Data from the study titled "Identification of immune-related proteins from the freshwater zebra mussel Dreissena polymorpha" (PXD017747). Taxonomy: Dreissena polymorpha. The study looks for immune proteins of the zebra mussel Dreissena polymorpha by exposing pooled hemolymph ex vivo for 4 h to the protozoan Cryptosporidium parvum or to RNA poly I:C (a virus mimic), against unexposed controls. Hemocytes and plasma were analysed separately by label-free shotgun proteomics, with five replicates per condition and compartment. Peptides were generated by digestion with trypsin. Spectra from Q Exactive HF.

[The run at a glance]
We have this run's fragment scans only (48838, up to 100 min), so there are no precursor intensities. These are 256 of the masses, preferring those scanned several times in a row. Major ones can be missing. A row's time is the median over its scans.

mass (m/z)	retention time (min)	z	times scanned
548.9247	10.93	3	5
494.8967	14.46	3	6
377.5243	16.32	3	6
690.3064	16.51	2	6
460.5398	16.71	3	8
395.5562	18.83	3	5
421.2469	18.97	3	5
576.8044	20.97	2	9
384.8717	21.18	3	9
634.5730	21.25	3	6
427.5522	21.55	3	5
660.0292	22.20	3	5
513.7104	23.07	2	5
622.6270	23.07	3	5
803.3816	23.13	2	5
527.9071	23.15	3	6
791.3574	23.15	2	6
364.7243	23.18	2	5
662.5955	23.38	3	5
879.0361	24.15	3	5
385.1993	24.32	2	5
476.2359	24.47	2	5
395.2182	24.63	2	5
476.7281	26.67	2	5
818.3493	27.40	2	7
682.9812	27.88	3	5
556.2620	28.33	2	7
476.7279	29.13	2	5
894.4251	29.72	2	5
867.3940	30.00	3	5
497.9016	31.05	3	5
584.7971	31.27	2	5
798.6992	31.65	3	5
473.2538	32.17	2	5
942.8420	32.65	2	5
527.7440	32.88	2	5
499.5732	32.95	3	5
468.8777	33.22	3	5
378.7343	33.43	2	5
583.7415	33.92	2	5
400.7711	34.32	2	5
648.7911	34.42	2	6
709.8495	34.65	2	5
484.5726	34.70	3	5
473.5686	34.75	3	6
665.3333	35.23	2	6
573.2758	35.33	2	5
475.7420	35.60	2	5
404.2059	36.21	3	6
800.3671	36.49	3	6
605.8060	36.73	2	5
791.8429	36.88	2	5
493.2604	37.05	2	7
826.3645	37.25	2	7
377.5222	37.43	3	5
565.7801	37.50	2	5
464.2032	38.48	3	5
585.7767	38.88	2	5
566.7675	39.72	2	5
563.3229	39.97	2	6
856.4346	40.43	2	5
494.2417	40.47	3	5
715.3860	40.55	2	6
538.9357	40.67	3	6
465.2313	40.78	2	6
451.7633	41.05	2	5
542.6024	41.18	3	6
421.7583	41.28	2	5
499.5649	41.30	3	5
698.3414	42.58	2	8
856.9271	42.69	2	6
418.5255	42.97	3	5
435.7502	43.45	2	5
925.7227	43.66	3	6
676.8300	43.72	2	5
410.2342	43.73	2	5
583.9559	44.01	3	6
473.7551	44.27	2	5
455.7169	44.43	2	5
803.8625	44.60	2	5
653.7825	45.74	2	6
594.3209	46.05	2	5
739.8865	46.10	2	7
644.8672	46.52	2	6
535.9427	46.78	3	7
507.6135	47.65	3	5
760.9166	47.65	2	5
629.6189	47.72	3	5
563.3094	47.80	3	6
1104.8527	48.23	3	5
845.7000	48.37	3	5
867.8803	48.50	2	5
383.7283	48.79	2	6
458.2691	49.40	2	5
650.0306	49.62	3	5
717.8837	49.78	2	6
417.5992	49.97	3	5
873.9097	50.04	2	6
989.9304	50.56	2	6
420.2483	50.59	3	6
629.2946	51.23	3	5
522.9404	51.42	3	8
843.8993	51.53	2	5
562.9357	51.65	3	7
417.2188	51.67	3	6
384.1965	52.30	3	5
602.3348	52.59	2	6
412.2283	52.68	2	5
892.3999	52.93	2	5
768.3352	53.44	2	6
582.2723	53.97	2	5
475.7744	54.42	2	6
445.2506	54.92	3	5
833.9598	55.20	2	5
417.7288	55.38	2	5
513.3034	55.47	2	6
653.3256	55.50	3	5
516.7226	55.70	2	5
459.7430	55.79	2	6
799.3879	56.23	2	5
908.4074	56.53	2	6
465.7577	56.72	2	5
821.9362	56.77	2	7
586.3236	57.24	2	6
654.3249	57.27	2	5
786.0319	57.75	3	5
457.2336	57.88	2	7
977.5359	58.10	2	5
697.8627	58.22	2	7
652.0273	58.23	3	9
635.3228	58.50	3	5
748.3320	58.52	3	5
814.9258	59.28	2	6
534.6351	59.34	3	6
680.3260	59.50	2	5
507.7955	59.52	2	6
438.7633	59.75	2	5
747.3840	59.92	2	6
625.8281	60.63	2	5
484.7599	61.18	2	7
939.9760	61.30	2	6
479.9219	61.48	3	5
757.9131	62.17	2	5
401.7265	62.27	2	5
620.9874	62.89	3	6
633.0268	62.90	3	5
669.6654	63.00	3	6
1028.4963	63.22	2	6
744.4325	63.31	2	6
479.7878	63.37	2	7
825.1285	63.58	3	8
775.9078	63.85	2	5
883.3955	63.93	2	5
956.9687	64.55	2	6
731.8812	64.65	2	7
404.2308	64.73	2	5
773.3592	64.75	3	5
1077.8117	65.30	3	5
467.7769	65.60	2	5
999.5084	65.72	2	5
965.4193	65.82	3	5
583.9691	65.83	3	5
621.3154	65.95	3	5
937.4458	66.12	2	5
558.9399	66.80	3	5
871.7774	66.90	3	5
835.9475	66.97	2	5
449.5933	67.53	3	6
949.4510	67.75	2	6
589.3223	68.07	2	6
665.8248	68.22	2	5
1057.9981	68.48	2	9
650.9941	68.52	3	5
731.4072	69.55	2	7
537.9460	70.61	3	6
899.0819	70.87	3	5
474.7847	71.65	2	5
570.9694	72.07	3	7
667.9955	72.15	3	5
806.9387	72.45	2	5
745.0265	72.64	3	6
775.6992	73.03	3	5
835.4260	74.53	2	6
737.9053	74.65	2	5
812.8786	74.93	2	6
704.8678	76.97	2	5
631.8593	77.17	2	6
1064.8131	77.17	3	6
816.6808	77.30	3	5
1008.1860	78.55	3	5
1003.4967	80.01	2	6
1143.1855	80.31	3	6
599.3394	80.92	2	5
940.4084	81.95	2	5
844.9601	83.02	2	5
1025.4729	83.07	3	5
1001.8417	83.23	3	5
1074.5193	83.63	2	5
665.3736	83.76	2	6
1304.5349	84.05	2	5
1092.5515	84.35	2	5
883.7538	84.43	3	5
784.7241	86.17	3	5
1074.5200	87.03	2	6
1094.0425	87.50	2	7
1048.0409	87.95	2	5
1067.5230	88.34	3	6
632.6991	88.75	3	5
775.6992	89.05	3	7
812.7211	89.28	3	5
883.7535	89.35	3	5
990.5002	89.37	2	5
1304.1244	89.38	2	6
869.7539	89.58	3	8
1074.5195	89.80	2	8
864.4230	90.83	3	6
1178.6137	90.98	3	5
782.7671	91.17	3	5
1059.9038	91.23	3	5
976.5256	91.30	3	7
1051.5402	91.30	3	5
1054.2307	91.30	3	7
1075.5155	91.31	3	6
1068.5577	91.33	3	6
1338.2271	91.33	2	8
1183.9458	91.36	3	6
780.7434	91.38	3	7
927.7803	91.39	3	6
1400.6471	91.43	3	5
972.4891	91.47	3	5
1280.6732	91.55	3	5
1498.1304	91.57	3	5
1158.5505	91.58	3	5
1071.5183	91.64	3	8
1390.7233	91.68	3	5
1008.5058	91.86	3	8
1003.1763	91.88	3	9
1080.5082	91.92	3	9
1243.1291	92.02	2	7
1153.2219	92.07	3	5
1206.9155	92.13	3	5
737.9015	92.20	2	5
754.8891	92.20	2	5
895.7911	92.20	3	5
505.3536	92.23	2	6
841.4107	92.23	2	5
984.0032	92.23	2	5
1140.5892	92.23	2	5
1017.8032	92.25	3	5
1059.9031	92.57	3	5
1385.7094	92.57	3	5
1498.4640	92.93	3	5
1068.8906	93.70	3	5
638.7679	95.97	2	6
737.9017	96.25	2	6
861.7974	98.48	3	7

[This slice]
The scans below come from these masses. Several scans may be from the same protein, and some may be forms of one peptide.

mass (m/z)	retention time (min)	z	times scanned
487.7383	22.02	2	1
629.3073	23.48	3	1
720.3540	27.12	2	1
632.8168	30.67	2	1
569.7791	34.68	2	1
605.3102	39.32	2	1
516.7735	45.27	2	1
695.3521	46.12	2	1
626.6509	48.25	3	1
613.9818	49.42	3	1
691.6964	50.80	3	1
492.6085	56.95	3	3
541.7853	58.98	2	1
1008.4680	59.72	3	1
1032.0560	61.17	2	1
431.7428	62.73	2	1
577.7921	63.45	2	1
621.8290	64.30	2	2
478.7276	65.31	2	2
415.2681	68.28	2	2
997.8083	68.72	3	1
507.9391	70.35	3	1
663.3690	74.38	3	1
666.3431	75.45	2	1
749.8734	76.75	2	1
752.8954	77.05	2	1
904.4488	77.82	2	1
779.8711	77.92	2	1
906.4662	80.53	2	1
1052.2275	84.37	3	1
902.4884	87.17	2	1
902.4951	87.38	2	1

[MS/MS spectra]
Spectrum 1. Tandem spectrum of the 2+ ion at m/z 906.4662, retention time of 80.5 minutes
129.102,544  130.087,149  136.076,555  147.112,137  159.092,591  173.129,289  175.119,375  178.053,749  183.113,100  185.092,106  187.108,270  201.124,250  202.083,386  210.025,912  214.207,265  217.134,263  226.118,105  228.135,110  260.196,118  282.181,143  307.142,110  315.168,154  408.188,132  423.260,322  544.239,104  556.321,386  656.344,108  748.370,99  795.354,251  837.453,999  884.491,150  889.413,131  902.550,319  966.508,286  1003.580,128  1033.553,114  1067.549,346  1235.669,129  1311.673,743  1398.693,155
Assigned peaks: 147.112: y1 +K; 260.196: y2 +L; 423.260: y3 +Y; 837.453: y7; 966.508: y8 +E; 1067.549: y9 +T; 1311.673: y11 +PF; 656.344: y11^2; 1398.693: y12 +S; 187.108: b2 +VS; 129.102: y1-18; 130.087: y1-17; 748.370: y13-17^2; 282.181: b3-18; 315.168: int SLN; 136.076: immonium Y
Candidate peptides:
1. VSLNSPFTEPMSVYLK, probability 99%
Source protein: VWFD domain-containing protein (DPMN_057009, A0A9D4HU52)

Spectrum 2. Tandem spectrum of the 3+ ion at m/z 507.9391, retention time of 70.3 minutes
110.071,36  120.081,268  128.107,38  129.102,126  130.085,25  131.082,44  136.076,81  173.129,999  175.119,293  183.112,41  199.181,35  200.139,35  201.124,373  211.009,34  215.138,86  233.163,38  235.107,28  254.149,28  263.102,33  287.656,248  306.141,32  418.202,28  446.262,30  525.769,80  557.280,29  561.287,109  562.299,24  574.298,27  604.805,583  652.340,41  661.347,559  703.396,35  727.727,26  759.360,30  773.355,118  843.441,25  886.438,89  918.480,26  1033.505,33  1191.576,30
Assigned peaks: 175.119: y1 +R; 418.202: y3 +NE; 574.298: y4 +R; 287.656: y4^2; 525.769: y8^2; 561.287: y9^2 +A; 604.805: y10^2 +S; 661.347: y11^2 +I; 201.124: b2 +SL; 557.280: y4-17; 773.355: y6-17; 886.438: y7-17; 1033.505: y8-17; 1191.576: y10-17; 652.340: y11-18^2; 183.112: b2-18; 173.129: a2; 215.138: int LT; 120.081: immonium F
Candidate peptides:
1. SLISAFLTDRNER, probability 99%
Source protein: non-specific serine/threonine protein kinase (DPMN_085435, A0A9D3YCQ6)

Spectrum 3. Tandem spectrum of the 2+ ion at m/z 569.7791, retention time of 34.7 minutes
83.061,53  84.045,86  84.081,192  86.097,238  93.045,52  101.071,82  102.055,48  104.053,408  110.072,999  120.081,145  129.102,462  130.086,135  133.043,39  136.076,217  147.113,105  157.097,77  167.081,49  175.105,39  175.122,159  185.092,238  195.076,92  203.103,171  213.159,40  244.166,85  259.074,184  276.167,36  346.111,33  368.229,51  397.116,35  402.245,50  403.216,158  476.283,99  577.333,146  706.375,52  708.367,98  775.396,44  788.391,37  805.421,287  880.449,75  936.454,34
Assigned peaks: 147.113: y1 +K; 708.367: y6; 805.421: y7 +P; 403.216: y7^2; 936.454: y8 +M; 203.103: b2 +TT; 129.102: y1-18; 130.086: y1-17; 788.391: y7-17; 185.092: b2-18; 84.045: immonium Q-17; 84.081: immonium K-17; 101.071: immonium Q; 104.053: immonium M; 136.076: immonium Y
Candidate peptides:
1. TTMPGYNQVK, probability 90%
Source protein: VWFD domain-containing protein (DPMN_057009, A0A9D4HU52)

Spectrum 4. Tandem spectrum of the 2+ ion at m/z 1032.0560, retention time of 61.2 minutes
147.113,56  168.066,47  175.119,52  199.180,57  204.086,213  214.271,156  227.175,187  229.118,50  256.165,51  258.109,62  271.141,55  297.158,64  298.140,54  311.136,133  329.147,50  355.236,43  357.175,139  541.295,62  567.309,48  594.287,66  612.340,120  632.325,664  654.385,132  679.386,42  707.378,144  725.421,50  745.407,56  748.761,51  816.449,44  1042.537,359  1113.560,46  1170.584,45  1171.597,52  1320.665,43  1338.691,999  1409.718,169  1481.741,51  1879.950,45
Assigned peaks: 147.113: y1 +K; 632.325: y6; 745.407: y7 +L; 816.449: y8 +A; 1042.537: y10 +PE; 1113.560: y11 +A; 1170.584: y12 +G; 1338.691: y14 +PA; 1409.718: y15 +A; 227.175: b2 +II; 654.385: b6; 725.421: b7 +A; 1320.665: y14-18; 199.180: a2; 229.118: int VE; 258.109: int EQ; 271.141: int QAA; 297.158: int APAG; 298.140: int APE; 311.136: int EQA-18; 329.147: int EQA; 357.175: int VEQ; 1171.597: y12+i
Candidate peptides:
1. IIVEQAAPAGAPEALPSSVDK, probability 99%
Source protein: Inorganic pyrophosphatase (DPMN_024284, A0A9D4LPG1)

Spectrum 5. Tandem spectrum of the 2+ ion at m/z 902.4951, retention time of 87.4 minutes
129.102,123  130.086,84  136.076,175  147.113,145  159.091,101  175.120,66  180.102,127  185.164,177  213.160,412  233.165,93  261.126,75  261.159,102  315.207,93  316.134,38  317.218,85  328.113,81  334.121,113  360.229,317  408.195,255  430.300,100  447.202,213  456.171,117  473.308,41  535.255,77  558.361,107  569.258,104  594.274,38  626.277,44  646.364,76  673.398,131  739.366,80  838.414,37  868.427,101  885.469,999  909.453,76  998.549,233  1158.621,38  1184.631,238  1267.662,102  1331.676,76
Assigned peaks: 147.113: y1 +K; 317.218: y3 +GI; 430.300: y4 +L; 558.361: y5 +Q; 885.469: y8 +PDD; 998.549: y9 +L; 1184.631: y10 +W; 1331.676: y11 +M(ox); 213.160: b2 +LV; 360.229: b3 +F; 473.308: b4 +I; 129.102: y1-18; 130.086: y1-17; 1267.662: y11-64; 185.164: a2; 233.165: int FI-28; 261.126: int IM(ox); 261.159: int FI; 328.113: int PDD; 334.121: int M(ox)W; 408.195: int FIM(ox); 456.171: int PDDQ; 569.258: int PDDQL; 594.274: int FIM(ox)W; 626.277: int PDDQLG; 159.091: immonium W
Candidate peptides:
1. LVFIM(ox)WLPDDQLGIK, probability 90%
Source protein: ADF-H domain-containing protein (DPMN_093835, A0A9D4R2Y1)

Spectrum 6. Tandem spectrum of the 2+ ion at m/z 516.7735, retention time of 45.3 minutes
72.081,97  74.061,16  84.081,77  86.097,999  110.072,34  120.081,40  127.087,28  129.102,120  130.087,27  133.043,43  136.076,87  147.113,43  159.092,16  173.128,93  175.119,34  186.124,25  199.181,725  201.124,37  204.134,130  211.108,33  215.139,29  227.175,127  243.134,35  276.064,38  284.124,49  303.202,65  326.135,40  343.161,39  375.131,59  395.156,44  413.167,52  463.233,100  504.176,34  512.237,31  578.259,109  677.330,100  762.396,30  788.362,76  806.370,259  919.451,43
Assigned peaks: 147.113: y1 +K; 204.134: y2 +G; 303.202: y3 +V; 463.233: y4 +C(cam); 578.259: y5 +D; 677.330: y6 +V; 806.370: y7 +E; 919.451: y8 +I; 227.175: b2 +LI; 129.102: y1-18; 130.087: y1-17; 186.124: y2-18; 788.362: y7-18; 199.181: a2; 215.139: int IE-28; 243.134: int IE; 276.064: int DC(cam); 375.131: int VDC(cam); 504.176: int EVDC(cam); 72.081: immonium V; 84.081: immonium K-17; 86.097: immonium L/I; 133.043: immonium C(cam)
Candidate peptides:
1. LIEVDC(cam)VGK, probability 99%
Source protein: ADF-H domain-containing protein (DPMN_093835, A0A9D4R2Y1)

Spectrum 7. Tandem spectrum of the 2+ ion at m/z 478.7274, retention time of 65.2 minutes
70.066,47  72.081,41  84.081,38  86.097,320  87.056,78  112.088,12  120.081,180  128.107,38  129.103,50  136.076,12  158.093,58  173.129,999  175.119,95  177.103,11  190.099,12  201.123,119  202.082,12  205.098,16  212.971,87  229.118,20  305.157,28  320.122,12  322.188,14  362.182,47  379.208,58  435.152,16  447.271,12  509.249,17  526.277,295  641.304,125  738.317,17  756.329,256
Assigned peaks: 175.119: y1 +R; 322.188: y2 +F; 379.208: y3 +G; 526.277: y4 +F; 641.304: y5 +D; 756.329: y6 +D; 201.123: b2 +SL; 158.093: y1-17; 305.157: y2-17; 362.182: y3-17; 509.249: y4-17; 738.317: y6-18; 173.129: a2; 177.103: int FG-28; 205.098: int FG; 229.118: int LD; 320.122: int DFG; 435.152: int DDFG; 86.097: immonium L/I; 112.088: immonium R-17; 120.081: immonium F
Candidate peptides:
1. SLDDFGFR, probability 99%
Source protein: VWFD domain-containing protein (DPMN_057009, A0A9D4HU52)

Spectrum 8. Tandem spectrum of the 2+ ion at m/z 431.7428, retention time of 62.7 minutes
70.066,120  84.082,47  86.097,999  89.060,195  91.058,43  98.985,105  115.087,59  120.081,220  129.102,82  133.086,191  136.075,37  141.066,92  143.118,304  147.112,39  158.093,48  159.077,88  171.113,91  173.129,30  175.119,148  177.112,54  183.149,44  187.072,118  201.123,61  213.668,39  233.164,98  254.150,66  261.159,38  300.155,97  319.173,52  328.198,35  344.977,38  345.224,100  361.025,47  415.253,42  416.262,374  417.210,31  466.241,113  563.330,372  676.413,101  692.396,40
Assigned peaks: 175.119: y1 +R; 345.224: y3 +GI; 416.262: y4 +A; 563.330: y5 +F; 676.413: y6 +L; 187.072: b2 +AD; 300.155: b3 +L; 158.093: y1-17; 328.198: y3-17; 159.077: a2; 143.118: int GI-28; 171.113: int GI; 233.164: int LF-28; 261.159: int LF; 86.097: immonium L/I; 120.081: immonium F
Candidate peptides:
1. ADLFAGIR, probability 99%
Source protein: VWFD domain-containing protein (DPMN_057009, A0A9D4HU52)

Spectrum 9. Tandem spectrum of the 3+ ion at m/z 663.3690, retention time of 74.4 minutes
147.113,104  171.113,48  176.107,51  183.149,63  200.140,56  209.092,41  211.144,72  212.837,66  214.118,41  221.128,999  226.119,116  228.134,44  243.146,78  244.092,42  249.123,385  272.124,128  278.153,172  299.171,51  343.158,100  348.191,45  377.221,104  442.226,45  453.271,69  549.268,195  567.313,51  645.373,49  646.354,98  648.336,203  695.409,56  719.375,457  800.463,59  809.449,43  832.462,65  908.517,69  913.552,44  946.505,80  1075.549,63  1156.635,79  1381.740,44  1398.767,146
Assigned peaks: 147.113: y1 +K; 278.153: y2 +M; 377.221: y3 +V; 549.268: y5 +GD; 648.336: y6 +V; 719.375: y7 +A; 832.462: y8 +I; 946.505: y9 +N; 1075.549: y10 +E; 1398.767: y13 +PLL; 249.123: b2 +TF; 348.191: b3 +V; 800.463: b7; 913.552: b8 +L; 1156.635: b10 +EN; 1381.740: y13-17; 221.128: a2; 171.113: int AV; 183.149: int PL-28; 200.140: int NI-28; 211.144: int PL; 214.118: int VN; 228.134: int NI; 243.146: int NK; 244.092: int EN; 272.124: int VGD; 299.171: int NIA; 343.158: int AVGD; 453.271: int PLLE; 567.313: int PLLEN
Candidate peptides:
1. TFVNKPLLENIAVGDVMK, probability 99%
Source protein: VWFD domain-containing protein (DPMN_057009, A0A9D4HU52)

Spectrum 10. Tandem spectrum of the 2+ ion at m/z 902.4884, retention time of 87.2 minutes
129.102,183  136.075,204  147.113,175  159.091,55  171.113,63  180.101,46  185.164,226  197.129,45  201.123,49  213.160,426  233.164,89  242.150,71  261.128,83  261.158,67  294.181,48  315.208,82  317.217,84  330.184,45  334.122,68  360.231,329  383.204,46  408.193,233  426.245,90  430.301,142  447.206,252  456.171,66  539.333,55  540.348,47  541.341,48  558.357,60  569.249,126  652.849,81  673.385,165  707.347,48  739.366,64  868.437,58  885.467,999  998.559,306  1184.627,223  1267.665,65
Same precursor as scan 5 and at about the same time. Shared peaks include scan 5's b3, y1, y3, y4, y5, y8, y9 and y10.
Assigned peaks: 147.113: y1 +K; 317.217: y3 +GI; 430.301: y4 +L; 558.357: y5 +Q; 673.385: y6 +D; 885.467: y8 +PD; 998.559: y9 +L; 1184.627: y10 +W; 213.160: b2 +LV; 360.231: b3 +F; 129.102: y1-18; 541.341: y5-17; 868.437: y8-17; 1267.665: y11-64; 185.164: a2; 171.113: int LG; 233.164: int FI-28; 242.150: int QL; 261.128: int IM(ox); 261.158: int FI; 334.122: int M(ox)W; 408.193: int FIM(ox); 447.206: int IM(ox)W; 456.171: int PDDQ; 159.091: immonium W
Candidate peptides:
1. LVFIM(ox)WLPDDQLGIK, probability 99%
Source protein: ADF-H domain-containing protein (DPMN_093835, A0A9D4R2Y1)

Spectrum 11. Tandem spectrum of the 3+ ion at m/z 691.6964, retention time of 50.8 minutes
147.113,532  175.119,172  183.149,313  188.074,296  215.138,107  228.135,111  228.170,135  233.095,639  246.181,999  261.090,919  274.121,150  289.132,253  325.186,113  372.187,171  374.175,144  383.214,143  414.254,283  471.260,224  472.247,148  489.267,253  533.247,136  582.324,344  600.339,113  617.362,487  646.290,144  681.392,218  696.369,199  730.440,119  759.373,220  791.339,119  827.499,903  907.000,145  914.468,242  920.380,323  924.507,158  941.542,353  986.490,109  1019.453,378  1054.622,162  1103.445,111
Assigned peaks: 147.113: y1 +K; 246.181: y2 +V; 489.267: y4 +QD; 617.362: y5 +K; 730.440: y6 +I; 827.499: y7 +P; 414.254: y7^2; 941.542: y8 +N; 1054.622: y9 +L; 907.000: y15^2; 261.090: b2 +ME; 374.175: b3 +I; 791.339: b6 +C(cam)KE; 920.380: b7 +E; 1019.453: b8 +V; 228.170: y2-18; 471.260: y4-18; 600.339: y5-17; 924.507: y8-17; 233.095: a2; 228.135: int LN; 274.121: int IC(cam); 289.132: int C(cam)K; 325.186: int LNP; 372.187: int KQD; 582.324: int PIKQD; 681.392: int PIKQDV
Candidate peptides:
1. MEIC(cam)KEEVLNPIKQDVK, probability 99%
Source protein: Inorganic pyrophosphatase (DPMN_024284, A0A9D4LPG1)

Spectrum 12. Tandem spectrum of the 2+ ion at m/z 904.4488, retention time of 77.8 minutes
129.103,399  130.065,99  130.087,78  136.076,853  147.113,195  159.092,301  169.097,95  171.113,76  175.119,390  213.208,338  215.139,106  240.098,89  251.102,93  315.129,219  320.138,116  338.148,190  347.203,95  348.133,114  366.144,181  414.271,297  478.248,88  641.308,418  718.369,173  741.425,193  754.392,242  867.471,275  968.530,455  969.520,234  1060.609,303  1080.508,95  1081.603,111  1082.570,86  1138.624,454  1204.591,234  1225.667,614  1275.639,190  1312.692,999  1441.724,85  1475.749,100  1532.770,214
Assigned peaks: 175.119: y1 +R; 347.203: y3 +TA; 478.248: y4 +M; 641.308: y5 +Y; 754.392: y6 +I; 867.471: y7 +L; 968.530: y8 +T; 1081.603: y9 +L; 1138.624: y10 +G; 1225.667: y11 +S; 1312.692: y12 +S; 1475.749: y13 +Y; 1532.770: y14 +G; 315.129: b4-18; 171.113: int GL; 215.139: int LT; 251.102: int YS; 136.076: immonium Y
Candidate peptides:
1. SSTGYSSGLTLIYMTAR, probability 99%
Source protein: VWFD domain-containing protein (DPMN_057009, A0A9D4HU52)

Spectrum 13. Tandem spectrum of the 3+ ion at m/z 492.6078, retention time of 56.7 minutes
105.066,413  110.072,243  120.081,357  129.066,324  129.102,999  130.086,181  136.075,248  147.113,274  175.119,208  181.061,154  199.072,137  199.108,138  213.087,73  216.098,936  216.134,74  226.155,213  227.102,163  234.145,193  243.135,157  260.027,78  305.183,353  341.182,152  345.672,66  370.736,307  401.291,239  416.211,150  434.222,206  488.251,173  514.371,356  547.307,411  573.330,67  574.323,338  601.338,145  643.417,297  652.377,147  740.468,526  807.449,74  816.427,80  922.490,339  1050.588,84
Assigned peaks: 147.113: y1 +K; 234.145: y2 +S; 305.183: y3 +A; 434.222: y4 +E; 547.307: y5 +L; 922.490: y8 +DFI; 1050.588: y9 +K; 574.323: y10^2 +P; 216.098: b2 +SQ; 816.427: b7; 129.102: y1-18; 130.086: y1-17; 216.134: y2-18; 416.211: y4-18; 199.072: b2-17; 226.155: int PK; 243.135: int LE; 341.182: int PKD; 488.251: int PKDF; 601.338: int PKDFI; 120.081: immonium F
Candidate peptides:
1. SQIPKDFILEASK, probability 99%
Source protein: L-dopachrome isomerase (DPMN_014726, A0A9D4S3R0)

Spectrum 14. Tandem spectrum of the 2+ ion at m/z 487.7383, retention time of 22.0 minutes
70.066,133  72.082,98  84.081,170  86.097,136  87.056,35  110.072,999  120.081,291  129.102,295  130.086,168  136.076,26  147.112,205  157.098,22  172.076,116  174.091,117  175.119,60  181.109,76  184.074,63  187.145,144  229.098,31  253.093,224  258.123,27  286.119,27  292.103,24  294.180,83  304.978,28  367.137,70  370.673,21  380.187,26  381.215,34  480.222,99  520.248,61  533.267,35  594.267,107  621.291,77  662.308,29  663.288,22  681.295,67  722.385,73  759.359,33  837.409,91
Assigned peaks: 147.112: y1 +K; 294.180: y2 +F; 381.215: y3 +S; 722.385: y7; 837.409: y8 +D; 253.093: b2 +HD; 367.137: b4 +GG; 184.074: b4^2; 480.222: b5 +I; 594.267: b6 +N; 681.295: b7 +S; 129.102: y1-18; 130.086: y1-17; 292.103: b3-18; 663.288: b7-18; 84.081: immonium K-17; 86.097: immonium L/I; 87.056: immonium N; 110.072: immonium H; 120.081: immonium F
Candidate peptides:
1. HDGGINSFK, probability 99%
Source protein: VWFD domain-containing protein (DPMN_057009, A0A9D4HU52)

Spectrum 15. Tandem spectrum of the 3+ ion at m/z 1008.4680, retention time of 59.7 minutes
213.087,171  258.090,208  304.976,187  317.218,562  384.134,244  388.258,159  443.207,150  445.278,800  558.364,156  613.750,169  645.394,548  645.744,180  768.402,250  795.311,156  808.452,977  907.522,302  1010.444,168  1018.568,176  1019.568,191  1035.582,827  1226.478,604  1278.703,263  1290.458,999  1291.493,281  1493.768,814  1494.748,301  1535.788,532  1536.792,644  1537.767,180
Assigned peaks: 317.218: y3 +LGK; 388.258: y4 +A; 445.278: y5 +G; 558.364: y6 +I; 645.394: y7 +S; 808.452: y8 +Y; 907.522: y9 +V; 1035.582: y10 +Q; 1278.703: y13 +GSV; 1535.788: y15 +PC(cam); 768.402: y15^2; 1018.568: y10-17; 213.087: int PD; 258.090: int PC(cam); 1019.568: y10-17+i; 1536.792: y15+i
Candidate peptides:
1. VVPDQM(ox)M(ox)SHGGTTDPC(cam)GSVQVYSIGALGK, probability 90%
Source protein: L-dopachrome isomerase (DPMN_014726, A0A9D4S3R0)

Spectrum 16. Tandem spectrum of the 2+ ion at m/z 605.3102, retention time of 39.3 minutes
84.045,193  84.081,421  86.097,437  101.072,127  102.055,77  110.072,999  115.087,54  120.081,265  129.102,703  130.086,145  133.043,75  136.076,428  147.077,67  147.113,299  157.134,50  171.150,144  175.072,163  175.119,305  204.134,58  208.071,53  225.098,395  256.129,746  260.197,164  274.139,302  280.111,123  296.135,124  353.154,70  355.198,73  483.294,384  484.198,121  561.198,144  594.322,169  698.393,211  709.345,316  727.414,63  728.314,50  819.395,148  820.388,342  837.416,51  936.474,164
Assigned peaks: 147.113: y1 +K; 260.197: y2 +I; 594.322: y5 +GNY; 709.345: y6 +N(deam); 837.416: y7 +Q; 936.474: y8 +V; 175.072: b2 +SS; 274.139: b3 +V; 129.102: y1-18; 130.086: y1-17; 820.388: y7-17; 256.129: b3-18; 355.198: b4-18; 147.077: a2; 84.045: immonium Q-17; 84.081: immonium K-17; 86.097: immonium L/I; 101.072: immonium Q; 136.076: immonium Y
Candidate peptides:
1. SSVVQN(deam)GNYIK, probability 99%
Source protein: VWFD domain-containing protein (DPMN_057009, A0A9D4HU52)

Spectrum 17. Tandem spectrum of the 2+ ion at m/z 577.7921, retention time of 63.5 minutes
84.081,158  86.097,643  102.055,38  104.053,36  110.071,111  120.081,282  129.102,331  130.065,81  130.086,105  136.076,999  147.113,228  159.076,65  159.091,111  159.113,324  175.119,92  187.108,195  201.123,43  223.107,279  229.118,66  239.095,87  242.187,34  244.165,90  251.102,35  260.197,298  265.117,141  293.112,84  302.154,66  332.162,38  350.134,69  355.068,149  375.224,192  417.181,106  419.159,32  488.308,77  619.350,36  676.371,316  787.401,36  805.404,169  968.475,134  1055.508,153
Assigned peaks: 147.113: y1 +K; 260.197: y2 +L; 375.224: y3 +D; 488.308: y4 +I; 619.350: y5 +M; 676.371: y6 +G; 968.475: y8 +YE; 1055.508: y9 +S; 187.108: b2 +VS; 129.102: y1-18; 130.086: y1-17; 242.187: y2-18; 787.401: y7-18; 332.162: b3-18; 159.113: a2; 201.123: int ID-28; 223.107: int SY-28; 229.118: int ID; 251.102: int SY; 265.117: int YE-28; 293.112: int YE; 302.154: int GMI; 350.134: int YEG; 417.181: int GMID; 84.081: immonium K-17; 86.097: immonium L/I; 102.055: immonium E; 104.053: immonium M; 136.076: immonium Y
Candidate peptides:
1. VSYEGMIDLK, probability 99%
Source protein: VWFD domain-containing protein (DPMN_057009, A0A9D4HU52)

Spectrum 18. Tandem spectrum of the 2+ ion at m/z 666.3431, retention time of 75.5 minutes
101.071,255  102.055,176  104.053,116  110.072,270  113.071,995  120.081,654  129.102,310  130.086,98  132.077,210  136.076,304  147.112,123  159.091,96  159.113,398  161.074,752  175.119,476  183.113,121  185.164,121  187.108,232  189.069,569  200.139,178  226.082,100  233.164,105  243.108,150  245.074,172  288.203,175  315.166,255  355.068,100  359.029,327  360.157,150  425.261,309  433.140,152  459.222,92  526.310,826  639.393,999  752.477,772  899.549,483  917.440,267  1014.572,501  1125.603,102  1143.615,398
Assigned peaks: 175.119: y1 +R; 288.203: y2 +I; 425.261: y3 +H; 526.310: y4 +T; 639.393: y5 +L; 752.477: y6 +L; 899.549: y7 +F; 1014.572: y8 +D; 1143.615: y9 +E; 189.069: b2 +GM; 433.140: b4 +ED; 1125.603: y9-18; 161.074: a2; 245.074: int ED; 102.055: immonium E; 104.053: immonium M; 110.072: immonium H; 120.081: immonium F
Candidate peptides:
1. GMEDFLLTHIR, probability 99%
Source protein: VWFD domain-containing protein (DPMN_057009, A0A9D4HU52)

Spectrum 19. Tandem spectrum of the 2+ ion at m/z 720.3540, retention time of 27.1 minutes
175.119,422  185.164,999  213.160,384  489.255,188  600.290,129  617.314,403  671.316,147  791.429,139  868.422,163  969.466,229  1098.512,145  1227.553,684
Assigned peaks: 175.119: y1 +R; 489.255: y3 +WQ; 617.314: y4 +Q; 868.422: y6 +NH; 969.466: y7 +T; 1098.512: y8 +E; 1227.553: y9 +E; 213.160: b2 +VI; 600.290: y4-17; 185.164: a2
Candidate peptides:
1. VIEETNHQWQR, probability 99%
Source protein: Inorganic pyrophosphatase (DPMN_024284, A0A9D4LPG1)

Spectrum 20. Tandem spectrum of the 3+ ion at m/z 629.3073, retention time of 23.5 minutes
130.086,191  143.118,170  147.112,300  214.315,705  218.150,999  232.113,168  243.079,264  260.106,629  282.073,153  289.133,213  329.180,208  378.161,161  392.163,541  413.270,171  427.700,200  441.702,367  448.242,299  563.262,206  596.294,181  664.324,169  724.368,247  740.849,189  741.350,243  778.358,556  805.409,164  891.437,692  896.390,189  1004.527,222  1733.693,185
Assigned peaks: 147.112: y1 +K; 448.242: y4 +TE(me)G; 563.262: y5 +D; 664.324: y6 +T; 778.358: y7 +N; 891.437: y8 +L; 1004.527: y9 +L; 260.106: b2 +VC(cam); 441.702: b8^2; 130.086: y1-17; 329.180: y3-18; 740.849: y14-18^2; 741.350: y14-17^2; 805.409: y15-17^2; 232.113: a2; 289.133: int C(cam)K
Candidate peptides:
1. VC(cam)KQDGGHLLNTDTE(me)GK, probability 40%
2. VC(cam)KQDGGHLLNTDTEGK(me), probability 20%
Localization is not certain.
Source protein: C-type lectin domain-containing protein (DPMN_039978, A0A9D4CWV8), if the peptide is right

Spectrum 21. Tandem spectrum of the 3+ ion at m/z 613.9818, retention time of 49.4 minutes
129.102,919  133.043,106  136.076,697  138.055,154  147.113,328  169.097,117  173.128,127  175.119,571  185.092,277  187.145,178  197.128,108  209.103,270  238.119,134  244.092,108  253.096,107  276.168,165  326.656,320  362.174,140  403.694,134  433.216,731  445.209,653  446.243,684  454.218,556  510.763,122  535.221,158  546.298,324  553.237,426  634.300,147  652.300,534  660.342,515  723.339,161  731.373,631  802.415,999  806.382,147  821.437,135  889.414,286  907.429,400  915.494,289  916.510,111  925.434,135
Assigned peaks: 175.119: y1 +R; 433.216: y4 +GSN; 546.298: y5 +I; 660.342: y6 +N; 731.373: y7 +A; 802.415: y8 +A; 915.494: y9 +L; 209.103: b2 +HA; 553.237: b5 +ENT; 652.300: b6 +V; 326.656: b6^2; 723.339: b7 +A; 362.174: b7^2; 925.434: b9 +TT; 535.221: b5-18; 634.300: b6-18; 806.382: b8-18; 403.694: b8-18^2; 907.429: b9-18; 454.218: b9-18^2; 510.763: b10-18^2; 244.092: int EN
Candidate peptides:
1. HAENTVATTLAANIGSNR, probability 99%
Source protein: VWFD domain-containing protein (DPMN_057009, A0A9D4HU52)

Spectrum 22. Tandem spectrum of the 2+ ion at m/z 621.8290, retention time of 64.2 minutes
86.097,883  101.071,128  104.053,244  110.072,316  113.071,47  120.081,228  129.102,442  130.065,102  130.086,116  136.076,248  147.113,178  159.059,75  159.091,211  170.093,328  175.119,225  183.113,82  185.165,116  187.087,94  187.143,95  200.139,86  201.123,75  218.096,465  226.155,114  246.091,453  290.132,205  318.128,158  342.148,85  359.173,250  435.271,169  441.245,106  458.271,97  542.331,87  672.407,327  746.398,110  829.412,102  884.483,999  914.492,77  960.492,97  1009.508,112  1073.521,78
Assigned peaks: 175.119: y1 +R; 458.271: y4 +PSV; 672.407: y6 +TL; 884.483: y8 +PD; 246.091: b2 +NM; 359.173: b3 +I; 441.245: y4-17; 342.148: b3-17; 218.096: a2; 86.097: immonium L/I; 104.053: immonium M
Candidate peptides:
1. NMIPDTLPSVR, probability 99%
Source protein: VWFD domain-containing protein (DPMN_057009, A0A9D4HU52)

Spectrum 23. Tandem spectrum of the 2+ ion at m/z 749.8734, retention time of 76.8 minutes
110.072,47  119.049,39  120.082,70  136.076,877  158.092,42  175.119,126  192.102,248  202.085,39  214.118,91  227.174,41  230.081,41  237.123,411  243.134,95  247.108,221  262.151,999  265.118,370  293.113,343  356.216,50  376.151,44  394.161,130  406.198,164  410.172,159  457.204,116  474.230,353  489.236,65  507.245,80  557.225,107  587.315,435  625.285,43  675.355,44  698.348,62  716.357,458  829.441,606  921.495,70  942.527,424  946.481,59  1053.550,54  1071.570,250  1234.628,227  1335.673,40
Assigned peaks: 175.119: y1 +R; 262.151: y2 +S; 474.230: y4 +PD; 587.315: y5 +L; 716.357: y6 +E; 829.441: y7 +L; 942.527: y8 +L; 1071.570: y9 +E; 1234.628: y10 +Y; 1335.673: y11 +T; 265.118: b2 +YT; 557.225: b4 +YE; 158.092: y1-17; 457.204: y4-17; 698.348: y6-18; 1053.550: y9-18; 247.108: b2-18; 410.172: b3-18; 237.123: a2; 227.174: int LL; 243.134: int EL; 293.113: int YE; 356.216: int ELL; 376.151: int TYE-18; 394.161: int TYE; 406.198: int YEL; 507.245: int TYEL; 136.076: immonium Y
Candidate peptides:
1. YTYELLELPDSR, probability 99%
Source protein: VWFD domain-containing protein (DPMN_057009, A0A9D4HU52)

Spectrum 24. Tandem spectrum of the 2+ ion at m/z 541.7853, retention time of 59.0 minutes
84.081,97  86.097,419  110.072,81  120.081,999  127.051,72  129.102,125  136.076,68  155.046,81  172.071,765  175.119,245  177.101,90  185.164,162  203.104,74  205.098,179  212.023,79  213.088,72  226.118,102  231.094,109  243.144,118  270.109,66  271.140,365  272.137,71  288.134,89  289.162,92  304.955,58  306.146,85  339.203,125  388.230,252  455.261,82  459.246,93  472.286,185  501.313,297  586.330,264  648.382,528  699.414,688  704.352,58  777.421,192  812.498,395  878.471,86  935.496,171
Assigned peaks: 175.119: y1 +R; 289.162: y2 +N; 388.230: y3 +V; 501.313: y4 +I; 648.382: y5 +F; 777.421: y6 +E; 878.471: y7 +T; 935.496: y8 +G; 205.098: b2 +FG; 306.146: b3 +T; 272.137: y2-17; 459.246: y8-18^2; 288.134: b3-18; 177.101: a2; 86.097: immonium L/I; 120.081: immonium F
Candidate peptides:
1. FGTEFIVNR, probability 99%
Source protein: VWFD domain-containing protein (DPMN_057009, A0A9D4HU52)
Further peaks fit a co-eluting peptide: GNVIINPLSR (2+), giving 172.071: b2; 271.140: b3; 472.286: y4; 586.330: y5; 699.414: y6; 812.498: y7

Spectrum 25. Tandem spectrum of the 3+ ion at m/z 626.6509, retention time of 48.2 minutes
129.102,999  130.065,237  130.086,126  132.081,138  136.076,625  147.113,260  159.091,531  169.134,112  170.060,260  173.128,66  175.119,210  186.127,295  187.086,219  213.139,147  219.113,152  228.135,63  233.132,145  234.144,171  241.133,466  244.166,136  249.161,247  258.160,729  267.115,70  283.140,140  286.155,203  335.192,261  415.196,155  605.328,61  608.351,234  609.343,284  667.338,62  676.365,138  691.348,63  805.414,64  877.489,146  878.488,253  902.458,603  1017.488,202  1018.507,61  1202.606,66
Assigned peaks: 147.113: y1 +K; 234.144: y2 +S; 335.192: y3 +T; 605.328: y6 +NGV; 676.365: y7 +A; 805.414: y8 +E; 902.458: y9 +P; 1017.488: y10 +D; 286.155: b2 +WV; 1202.606: b10; 129.102: y1-18; 130.086: y1-17; 258.160: a2; 228.135: int LN; 415.196: int NGKD; 136.076: immonium Y; 159.091: immonium W
Candidate peptides:
1. WVYLNGKDPEANGVTSK, probability 99%
Source protein: C-type lectin domain-containing protein (DPMN_039978, A0A9D4CWV8)

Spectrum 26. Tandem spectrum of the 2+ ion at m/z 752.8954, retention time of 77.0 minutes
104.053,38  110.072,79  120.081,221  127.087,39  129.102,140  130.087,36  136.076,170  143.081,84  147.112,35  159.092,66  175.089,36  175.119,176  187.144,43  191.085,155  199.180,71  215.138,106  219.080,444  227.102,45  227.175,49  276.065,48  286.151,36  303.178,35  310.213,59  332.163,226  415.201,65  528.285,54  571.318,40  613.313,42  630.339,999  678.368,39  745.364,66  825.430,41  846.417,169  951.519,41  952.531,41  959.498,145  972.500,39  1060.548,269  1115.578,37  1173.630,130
Assigned peaks: 175.119: y1 +R; 303.178: y2 +Q; 630.339: y5 +PMV; 745.364: y6 +D; 846.417: y7 +T; 959.498: y8 +L; 1060.548: y9 +T; 1173.630: y10 +I; 219.080: b2 +SM; 332.163: b3 +I; 972.500: b9; 286.151: y2-17; 613.313: y5-17; 415.201: y7-17^2; 528.285: b5-18; 191.085: a2; 187.144: int IT-28; 199.180: int II-28; 215.138: int IT; 227.175: int II; 104.053: immonium M
Candidate peptides:
1. SMIITLTDPMVQR, probability 99%
Source protein: VWFD domain-containing protein (DPMN_057009, A0A9D4HU52)

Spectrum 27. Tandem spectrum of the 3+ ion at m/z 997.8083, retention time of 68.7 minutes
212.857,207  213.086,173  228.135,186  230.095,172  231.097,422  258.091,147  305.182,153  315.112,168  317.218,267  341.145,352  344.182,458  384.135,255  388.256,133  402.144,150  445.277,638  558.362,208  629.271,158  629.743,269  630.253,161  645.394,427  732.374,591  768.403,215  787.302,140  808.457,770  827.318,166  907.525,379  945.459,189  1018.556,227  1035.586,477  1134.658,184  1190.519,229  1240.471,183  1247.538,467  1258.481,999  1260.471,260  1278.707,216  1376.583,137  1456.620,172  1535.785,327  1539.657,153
Against scan 15, this peptide measures about 31.98 Da lighter. Recurring here: that scan's y6, y7, y8, y9, y10, y13, y15 and y15^2.
Assigned peaks: 317.218: y3 +LGK; 388.256: y4 +A; 445.277: y5 +G; 558.362: y6 +I; 645.394: y7 +S; 808.457: y8 +Y; 907.525: y9 +V; 1035.586: y10 +Q; 1134.658: y11 +V; 1278.707: y13 +GS; 1535.785: y15 +PC(cam); 768.403: y15^2; 1456.620: b14; 1018.556: y10-17; 213.086: int PD; 228.135: int VQ; 230.095: int PC(cam)-28; 258.091: int PC(cam); 315.112: int PC(cam)G; 341.145: int PDQ; 402.144: int PC(cam)GS; 629.271: int PC(cam)GSVQ
Candidate peptides:
1. VVPDQMMSHGGTTDPC(cam)GSVQVYSIGALGK, probability 90%
Source protein: L-dopachrome isomerase (DPMN_014726, A0A9D4S3R0)

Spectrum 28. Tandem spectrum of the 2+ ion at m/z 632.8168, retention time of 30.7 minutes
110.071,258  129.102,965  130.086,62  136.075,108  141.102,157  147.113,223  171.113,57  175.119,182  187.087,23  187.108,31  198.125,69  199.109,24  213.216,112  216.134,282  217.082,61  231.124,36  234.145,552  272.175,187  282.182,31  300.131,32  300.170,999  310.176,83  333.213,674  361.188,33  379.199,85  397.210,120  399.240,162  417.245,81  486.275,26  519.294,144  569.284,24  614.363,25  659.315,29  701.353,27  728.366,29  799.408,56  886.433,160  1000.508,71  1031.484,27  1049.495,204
Assigned peaks: 147.113: y1 +K; 310.176: y2 +Y; 397.210: y3 +S; 728.366: y6 +TMV; 799.408: y7 +A; 886.433: y8 +S; 1049.495: y9 +Y; 216.134: b2 +SK; 379.199: b3 +Y; 129.102: y1-18; 130.086: y1-17; 1031.484: y9-18; 198.125: b2-18; 199.109: b2-17; 361.188: b3-18; 136.075: immonium Y
Candidate peptides:
1. SKYSATMVSYK, probability 99%
Source protein: VWFD domain-containing protein (DPMN_057009, A0A9D4HU52)

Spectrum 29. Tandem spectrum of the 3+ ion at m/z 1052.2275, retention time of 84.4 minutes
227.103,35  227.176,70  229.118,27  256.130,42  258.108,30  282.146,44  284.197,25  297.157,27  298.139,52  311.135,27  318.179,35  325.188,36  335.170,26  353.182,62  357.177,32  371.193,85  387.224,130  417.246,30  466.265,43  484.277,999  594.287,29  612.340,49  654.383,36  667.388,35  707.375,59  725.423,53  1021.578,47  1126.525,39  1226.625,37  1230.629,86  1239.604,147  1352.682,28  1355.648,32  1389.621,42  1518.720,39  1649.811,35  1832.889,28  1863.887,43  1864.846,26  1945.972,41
Assigned peaks: 387.224: y4; 484.277: y5 +P; 1352.682: y11; 227.176: b2 +II; 654.383: b6; 725.423: b7 +A; 1021.578: b11; 466.265: y5-18; 1230.629: b13-17; 227.103: int PE; 229.118: int VE; 256.130: int PSA; 258.108: int EQ; 282.146: int PPS; 297.157: int APAG; 298.139: int APE; 353.182: int PPSA; 357.177: int VEQ; 371.193: int PSSV
Candidate peptides:
1. IIVEQAAPAGAPEALPSSVDKWYYIPPSAL as its M+1 isotope, probability 60%
Source protein: Inorganic pyrophosphatase (DPMN_024284, A0A9D4LPG1), if the peptide is right

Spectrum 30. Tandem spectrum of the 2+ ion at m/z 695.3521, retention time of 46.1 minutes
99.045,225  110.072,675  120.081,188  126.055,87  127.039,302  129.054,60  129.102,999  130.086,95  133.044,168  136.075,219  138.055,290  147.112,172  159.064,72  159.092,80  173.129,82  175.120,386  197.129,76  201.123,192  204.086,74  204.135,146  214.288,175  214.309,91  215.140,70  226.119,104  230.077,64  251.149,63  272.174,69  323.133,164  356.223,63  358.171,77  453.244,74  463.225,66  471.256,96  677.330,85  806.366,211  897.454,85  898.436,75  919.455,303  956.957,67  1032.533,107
Relative to scan 6, this peptide measures about 357.16 Da heavier. The peaks in common include scan 6's y1, y2, y4, y6, y7 and y8.
Assigned peaks: 147.112: y1 +K; 204.135: y2 +G; 463.225: y4 +C(cam)V; 677.330: y6 +VD; 806.366: y7 +E; 919.455: y8 +I; 1032.533: y9 +L; 230.077: b2 +DN; 358.171: b3 +K; 471.256: b4 +L; 129.102: y1-18; 130.086: y1-17; 453.244: b4-18; 133.044: immonium C(cam)
Candidate peptides:
1. DNKLIEVDC(cam)VGK, probability 90%
Source protein: ADF-H domain-containing protein (DPMN_093835, A0A9D4R2Y1)

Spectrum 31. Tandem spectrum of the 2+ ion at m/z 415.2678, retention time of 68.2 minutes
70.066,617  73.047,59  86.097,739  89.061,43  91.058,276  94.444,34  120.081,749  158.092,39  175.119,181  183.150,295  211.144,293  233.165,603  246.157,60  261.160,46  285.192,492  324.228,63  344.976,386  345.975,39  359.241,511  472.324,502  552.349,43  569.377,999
Assigned peaks: 175.119: y1 +R; 246.157: y2 +A; 359.241: y3 +I; 472.324: y4 +L; 569.377: y5 +P; 285.192: y5^2; 261.160: b2 +LF; 158.092: y1-17; 552.349: y5-17; 233.165: a2; 183.150: int PL-28; 211.144: int PL; 324.228: int PLI; 70.066: immonium P; 86.097: immonium L/I; 120.081: immonium F
Candidate peptides:
1. LFPLIAR, probability 50%
2. IFPLLAR, probability 50%
Mass alone cannot separate the I and L versions.
Source protein: PABC domain-containing protein (DPMN_187705, A0A9D4DR43)

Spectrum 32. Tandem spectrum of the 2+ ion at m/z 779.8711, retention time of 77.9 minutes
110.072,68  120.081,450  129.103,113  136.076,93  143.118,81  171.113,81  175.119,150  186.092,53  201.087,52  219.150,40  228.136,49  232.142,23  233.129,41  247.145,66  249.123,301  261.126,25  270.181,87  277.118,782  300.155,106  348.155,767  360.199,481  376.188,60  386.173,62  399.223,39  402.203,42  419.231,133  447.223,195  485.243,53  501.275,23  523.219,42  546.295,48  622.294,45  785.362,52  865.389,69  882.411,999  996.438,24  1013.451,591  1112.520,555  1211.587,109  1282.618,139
Assigned peaks: 175.119: y1 +R; 232.142: y2 +G; 360.199: y3 +Q; 622.294: y5 +FD; 785.362: y6 +Y; 882.411: y7 +P; 1013.451: y8 +M; 1112.520: y9 +V; 1211.587: y10 +V; 1282.618: y11 +A; 277.118: b2 +FE; 348.155: b3 +A; 447.223: b4 +V; 546.295: b5 +V; 865.389: y7-17; 249.123: a2; 419.231: a4; 143.118: int AV-28; 171.113: int AV; 201.087: int EA; 233.129: int PY-28; 261.126: int PY; 270.181: int AVV; 300.155: int EAV; 399.223: int EAVV; 523.219: int PYFD; 120.081: immonium F; 136.076: immonium Y
Candidate peptides:
1. FEAVVMPYFDQGR, probability 99%
Source protein: VWFD domain-containing protein (DPMN_057009, A0A9D4HU52)

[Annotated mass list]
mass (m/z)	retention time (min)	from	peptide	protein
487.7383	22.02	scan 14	HDGGINSFK	VWFD domain-containing protein (A0A9D4HU52)
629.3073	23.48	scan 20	VC(cam)KQDGGHLLNTDTE(me)GK (only a guess)	C-type lectin domain-containing protein (A0A9D4CWV8), if the peptide is right
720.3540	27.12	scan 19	VIEETNHQWQR	Inorganic pyrophosphatase (A0A9D4LPG1)
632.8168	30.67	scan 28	SKYSATMVSYK	VWFD domain-containing protein (A0A9D4HU52)
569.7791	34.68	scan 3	TTMPGYNQVK	VWFD domain-containing protein (A0A9D4HU52)
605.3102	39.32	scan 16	SSVVQN(deam)GNYIK	VWFD domain-containing protein (A0A9D4HU52)
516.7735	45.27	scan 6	LIEVDC(cam)VGK	ADF-H domain-containing protein (A0A9D4R2Y1)
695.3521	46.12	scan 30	DNKLIEVDC(cam)VGK	ADF-H domain-containing protein (A0A9D4R2Y1)
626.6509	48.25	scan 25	WVYLNGKDPEANGVTSK	C-type lectin domain-containing protein (A0A9D4CWV8)
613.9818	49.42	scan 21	HAENTVATTLAANIGSNR	VWFD domain-containing protein (A0A9D4HU52)
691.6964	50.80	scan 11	MEIC(cam)KEEVLNPIKQDVK	Inorganic pyrophosphatase (A0A9D4LPG1)
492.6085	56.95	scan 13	SQIPKDFILEASK	L-dopachrome isomerase (A0A9D4S3R0)
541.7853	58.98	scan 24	FGTEFIVNR	VWFD domain-containing protein (A0A9D4HU52)
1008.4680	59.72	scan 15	VVPDQM(ox)M(ox)SHGGTTDPC(cam)GSVQVYSIGALGK	L-dopachrome isomerase (A0A9D4S3R0)
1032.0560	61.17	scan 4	IIVEQAAPAGAPEALPSSVDK	Inorganic pyrophosphatase (A0A9D4LPG1)
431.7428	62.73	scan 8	ADLFAGIR	VWFD domain-containing protein (A0A9D4HU52)
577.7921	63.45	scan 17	VSYEGMIDLK	VWFD domain-containing protein (A0A9D4HU52)
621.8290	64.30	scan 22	NMIPDTLPSVR	VWFD domain-containing protein (A0A9D4HU52)
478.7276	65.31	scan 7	SLDDFGFR	VWFD domain-containing protein (A0A9D4HU52)
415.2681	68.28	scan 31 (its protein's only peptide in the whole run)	LFPLIAR (I or L uncertain)	PABC domain-containing protein (A0A9D4DR43) (rests on one peptide)
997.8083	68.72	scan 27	VVPDQMMSHGGTTDPC(cam)GSVQVYSIGALGK	L-dopachrome isomerase (A0A9D4S3R0)
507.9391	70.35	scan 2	SLISAFLTDRNER	non-specific serine/threonine protein kinase (A0A9D3YCQ6)
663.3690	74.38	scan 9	TFVNKPLLENIAVGDVMK	VWFD domain-containing protein (A0A9D4HU52)
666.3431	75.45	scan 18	GMEDFLLTHIR	VWFD domain-containing protein (A0A9D4HU52)
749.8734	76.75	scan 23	YTYELLELPDSR	VWFD domain-containing protein (A0A9D4HU52)
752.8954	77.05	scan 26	SMIITLTDPMVQR	VWFD domain-containing protein (A0A9D4HU52)
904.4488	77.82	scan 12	SSTGYSSGLTLIYMTAR	VWFD domain-containing protein (A0A9D4HU52)
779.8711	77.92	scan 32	FEAVVMPYFDQGR	VWFD domain-containing protein (A0A9D4HU52)
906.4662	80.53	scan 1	VSLNSPFTEPMSVYLK	VWFD domain-containing protein (A0A9D4HU52)
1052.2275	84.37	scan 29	IIVEQAAPAGAPEALPSSVDKWYYIPPSAL as its M+1 isotope (uncertain)	Inorganic pyrophosphatase (A0A9D4LPG1), if the peptide is right
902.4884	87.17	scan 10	LVFIM(ox)WLPDDQLGIK	ADF-H domain-containing protein (A0A9D4R2Y1)
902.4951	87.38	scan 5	LVFIM(ox)WLPDDQLGIK	ADF-H domain-containing protein (A0A9D4R2Y1)

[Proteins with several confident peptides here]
- Scans 1, 3, 7, 8, 9, 12, 14, 16, 17, 18, 21, 22, 23, 24, 26, 28 and 32: 17 peptides of VWFD domain-containing protein (DPMN_057009, A0A9D4HU52). These scans cover residues 398-407, 480-497, 634-655, 1284-1308, 1701-1708, 2467-2477, 2493-2501, 2563-2579, 2770-2795, 2805-2841, 2919-2929 and 2972-2982 of its 3158 residues.
- Scans 4, 11 and 19: 3 peptides of Inorganic pyrophosphatase (DPMN_024284, A0A9D4LPG1). These scans cover residues 59-75, 220-230 and 263-283 of its 292 residues. Scan 29 may belong here too.
- Scans 5, 6, 10 and 30: 3 peptides of ADF-H domain-containing protein (DPMN_093835, A0A9D4R2Y1). These scans cover residues 53-64 and 102-116 of its 161 residues.
- Scans 13, 15 and 27: 2 peptides of L-dopachrome isomerase (DPMN_014726, A0A9D4S3R0). These scans cover residues 13-25 and 42-70 of its 114 residues.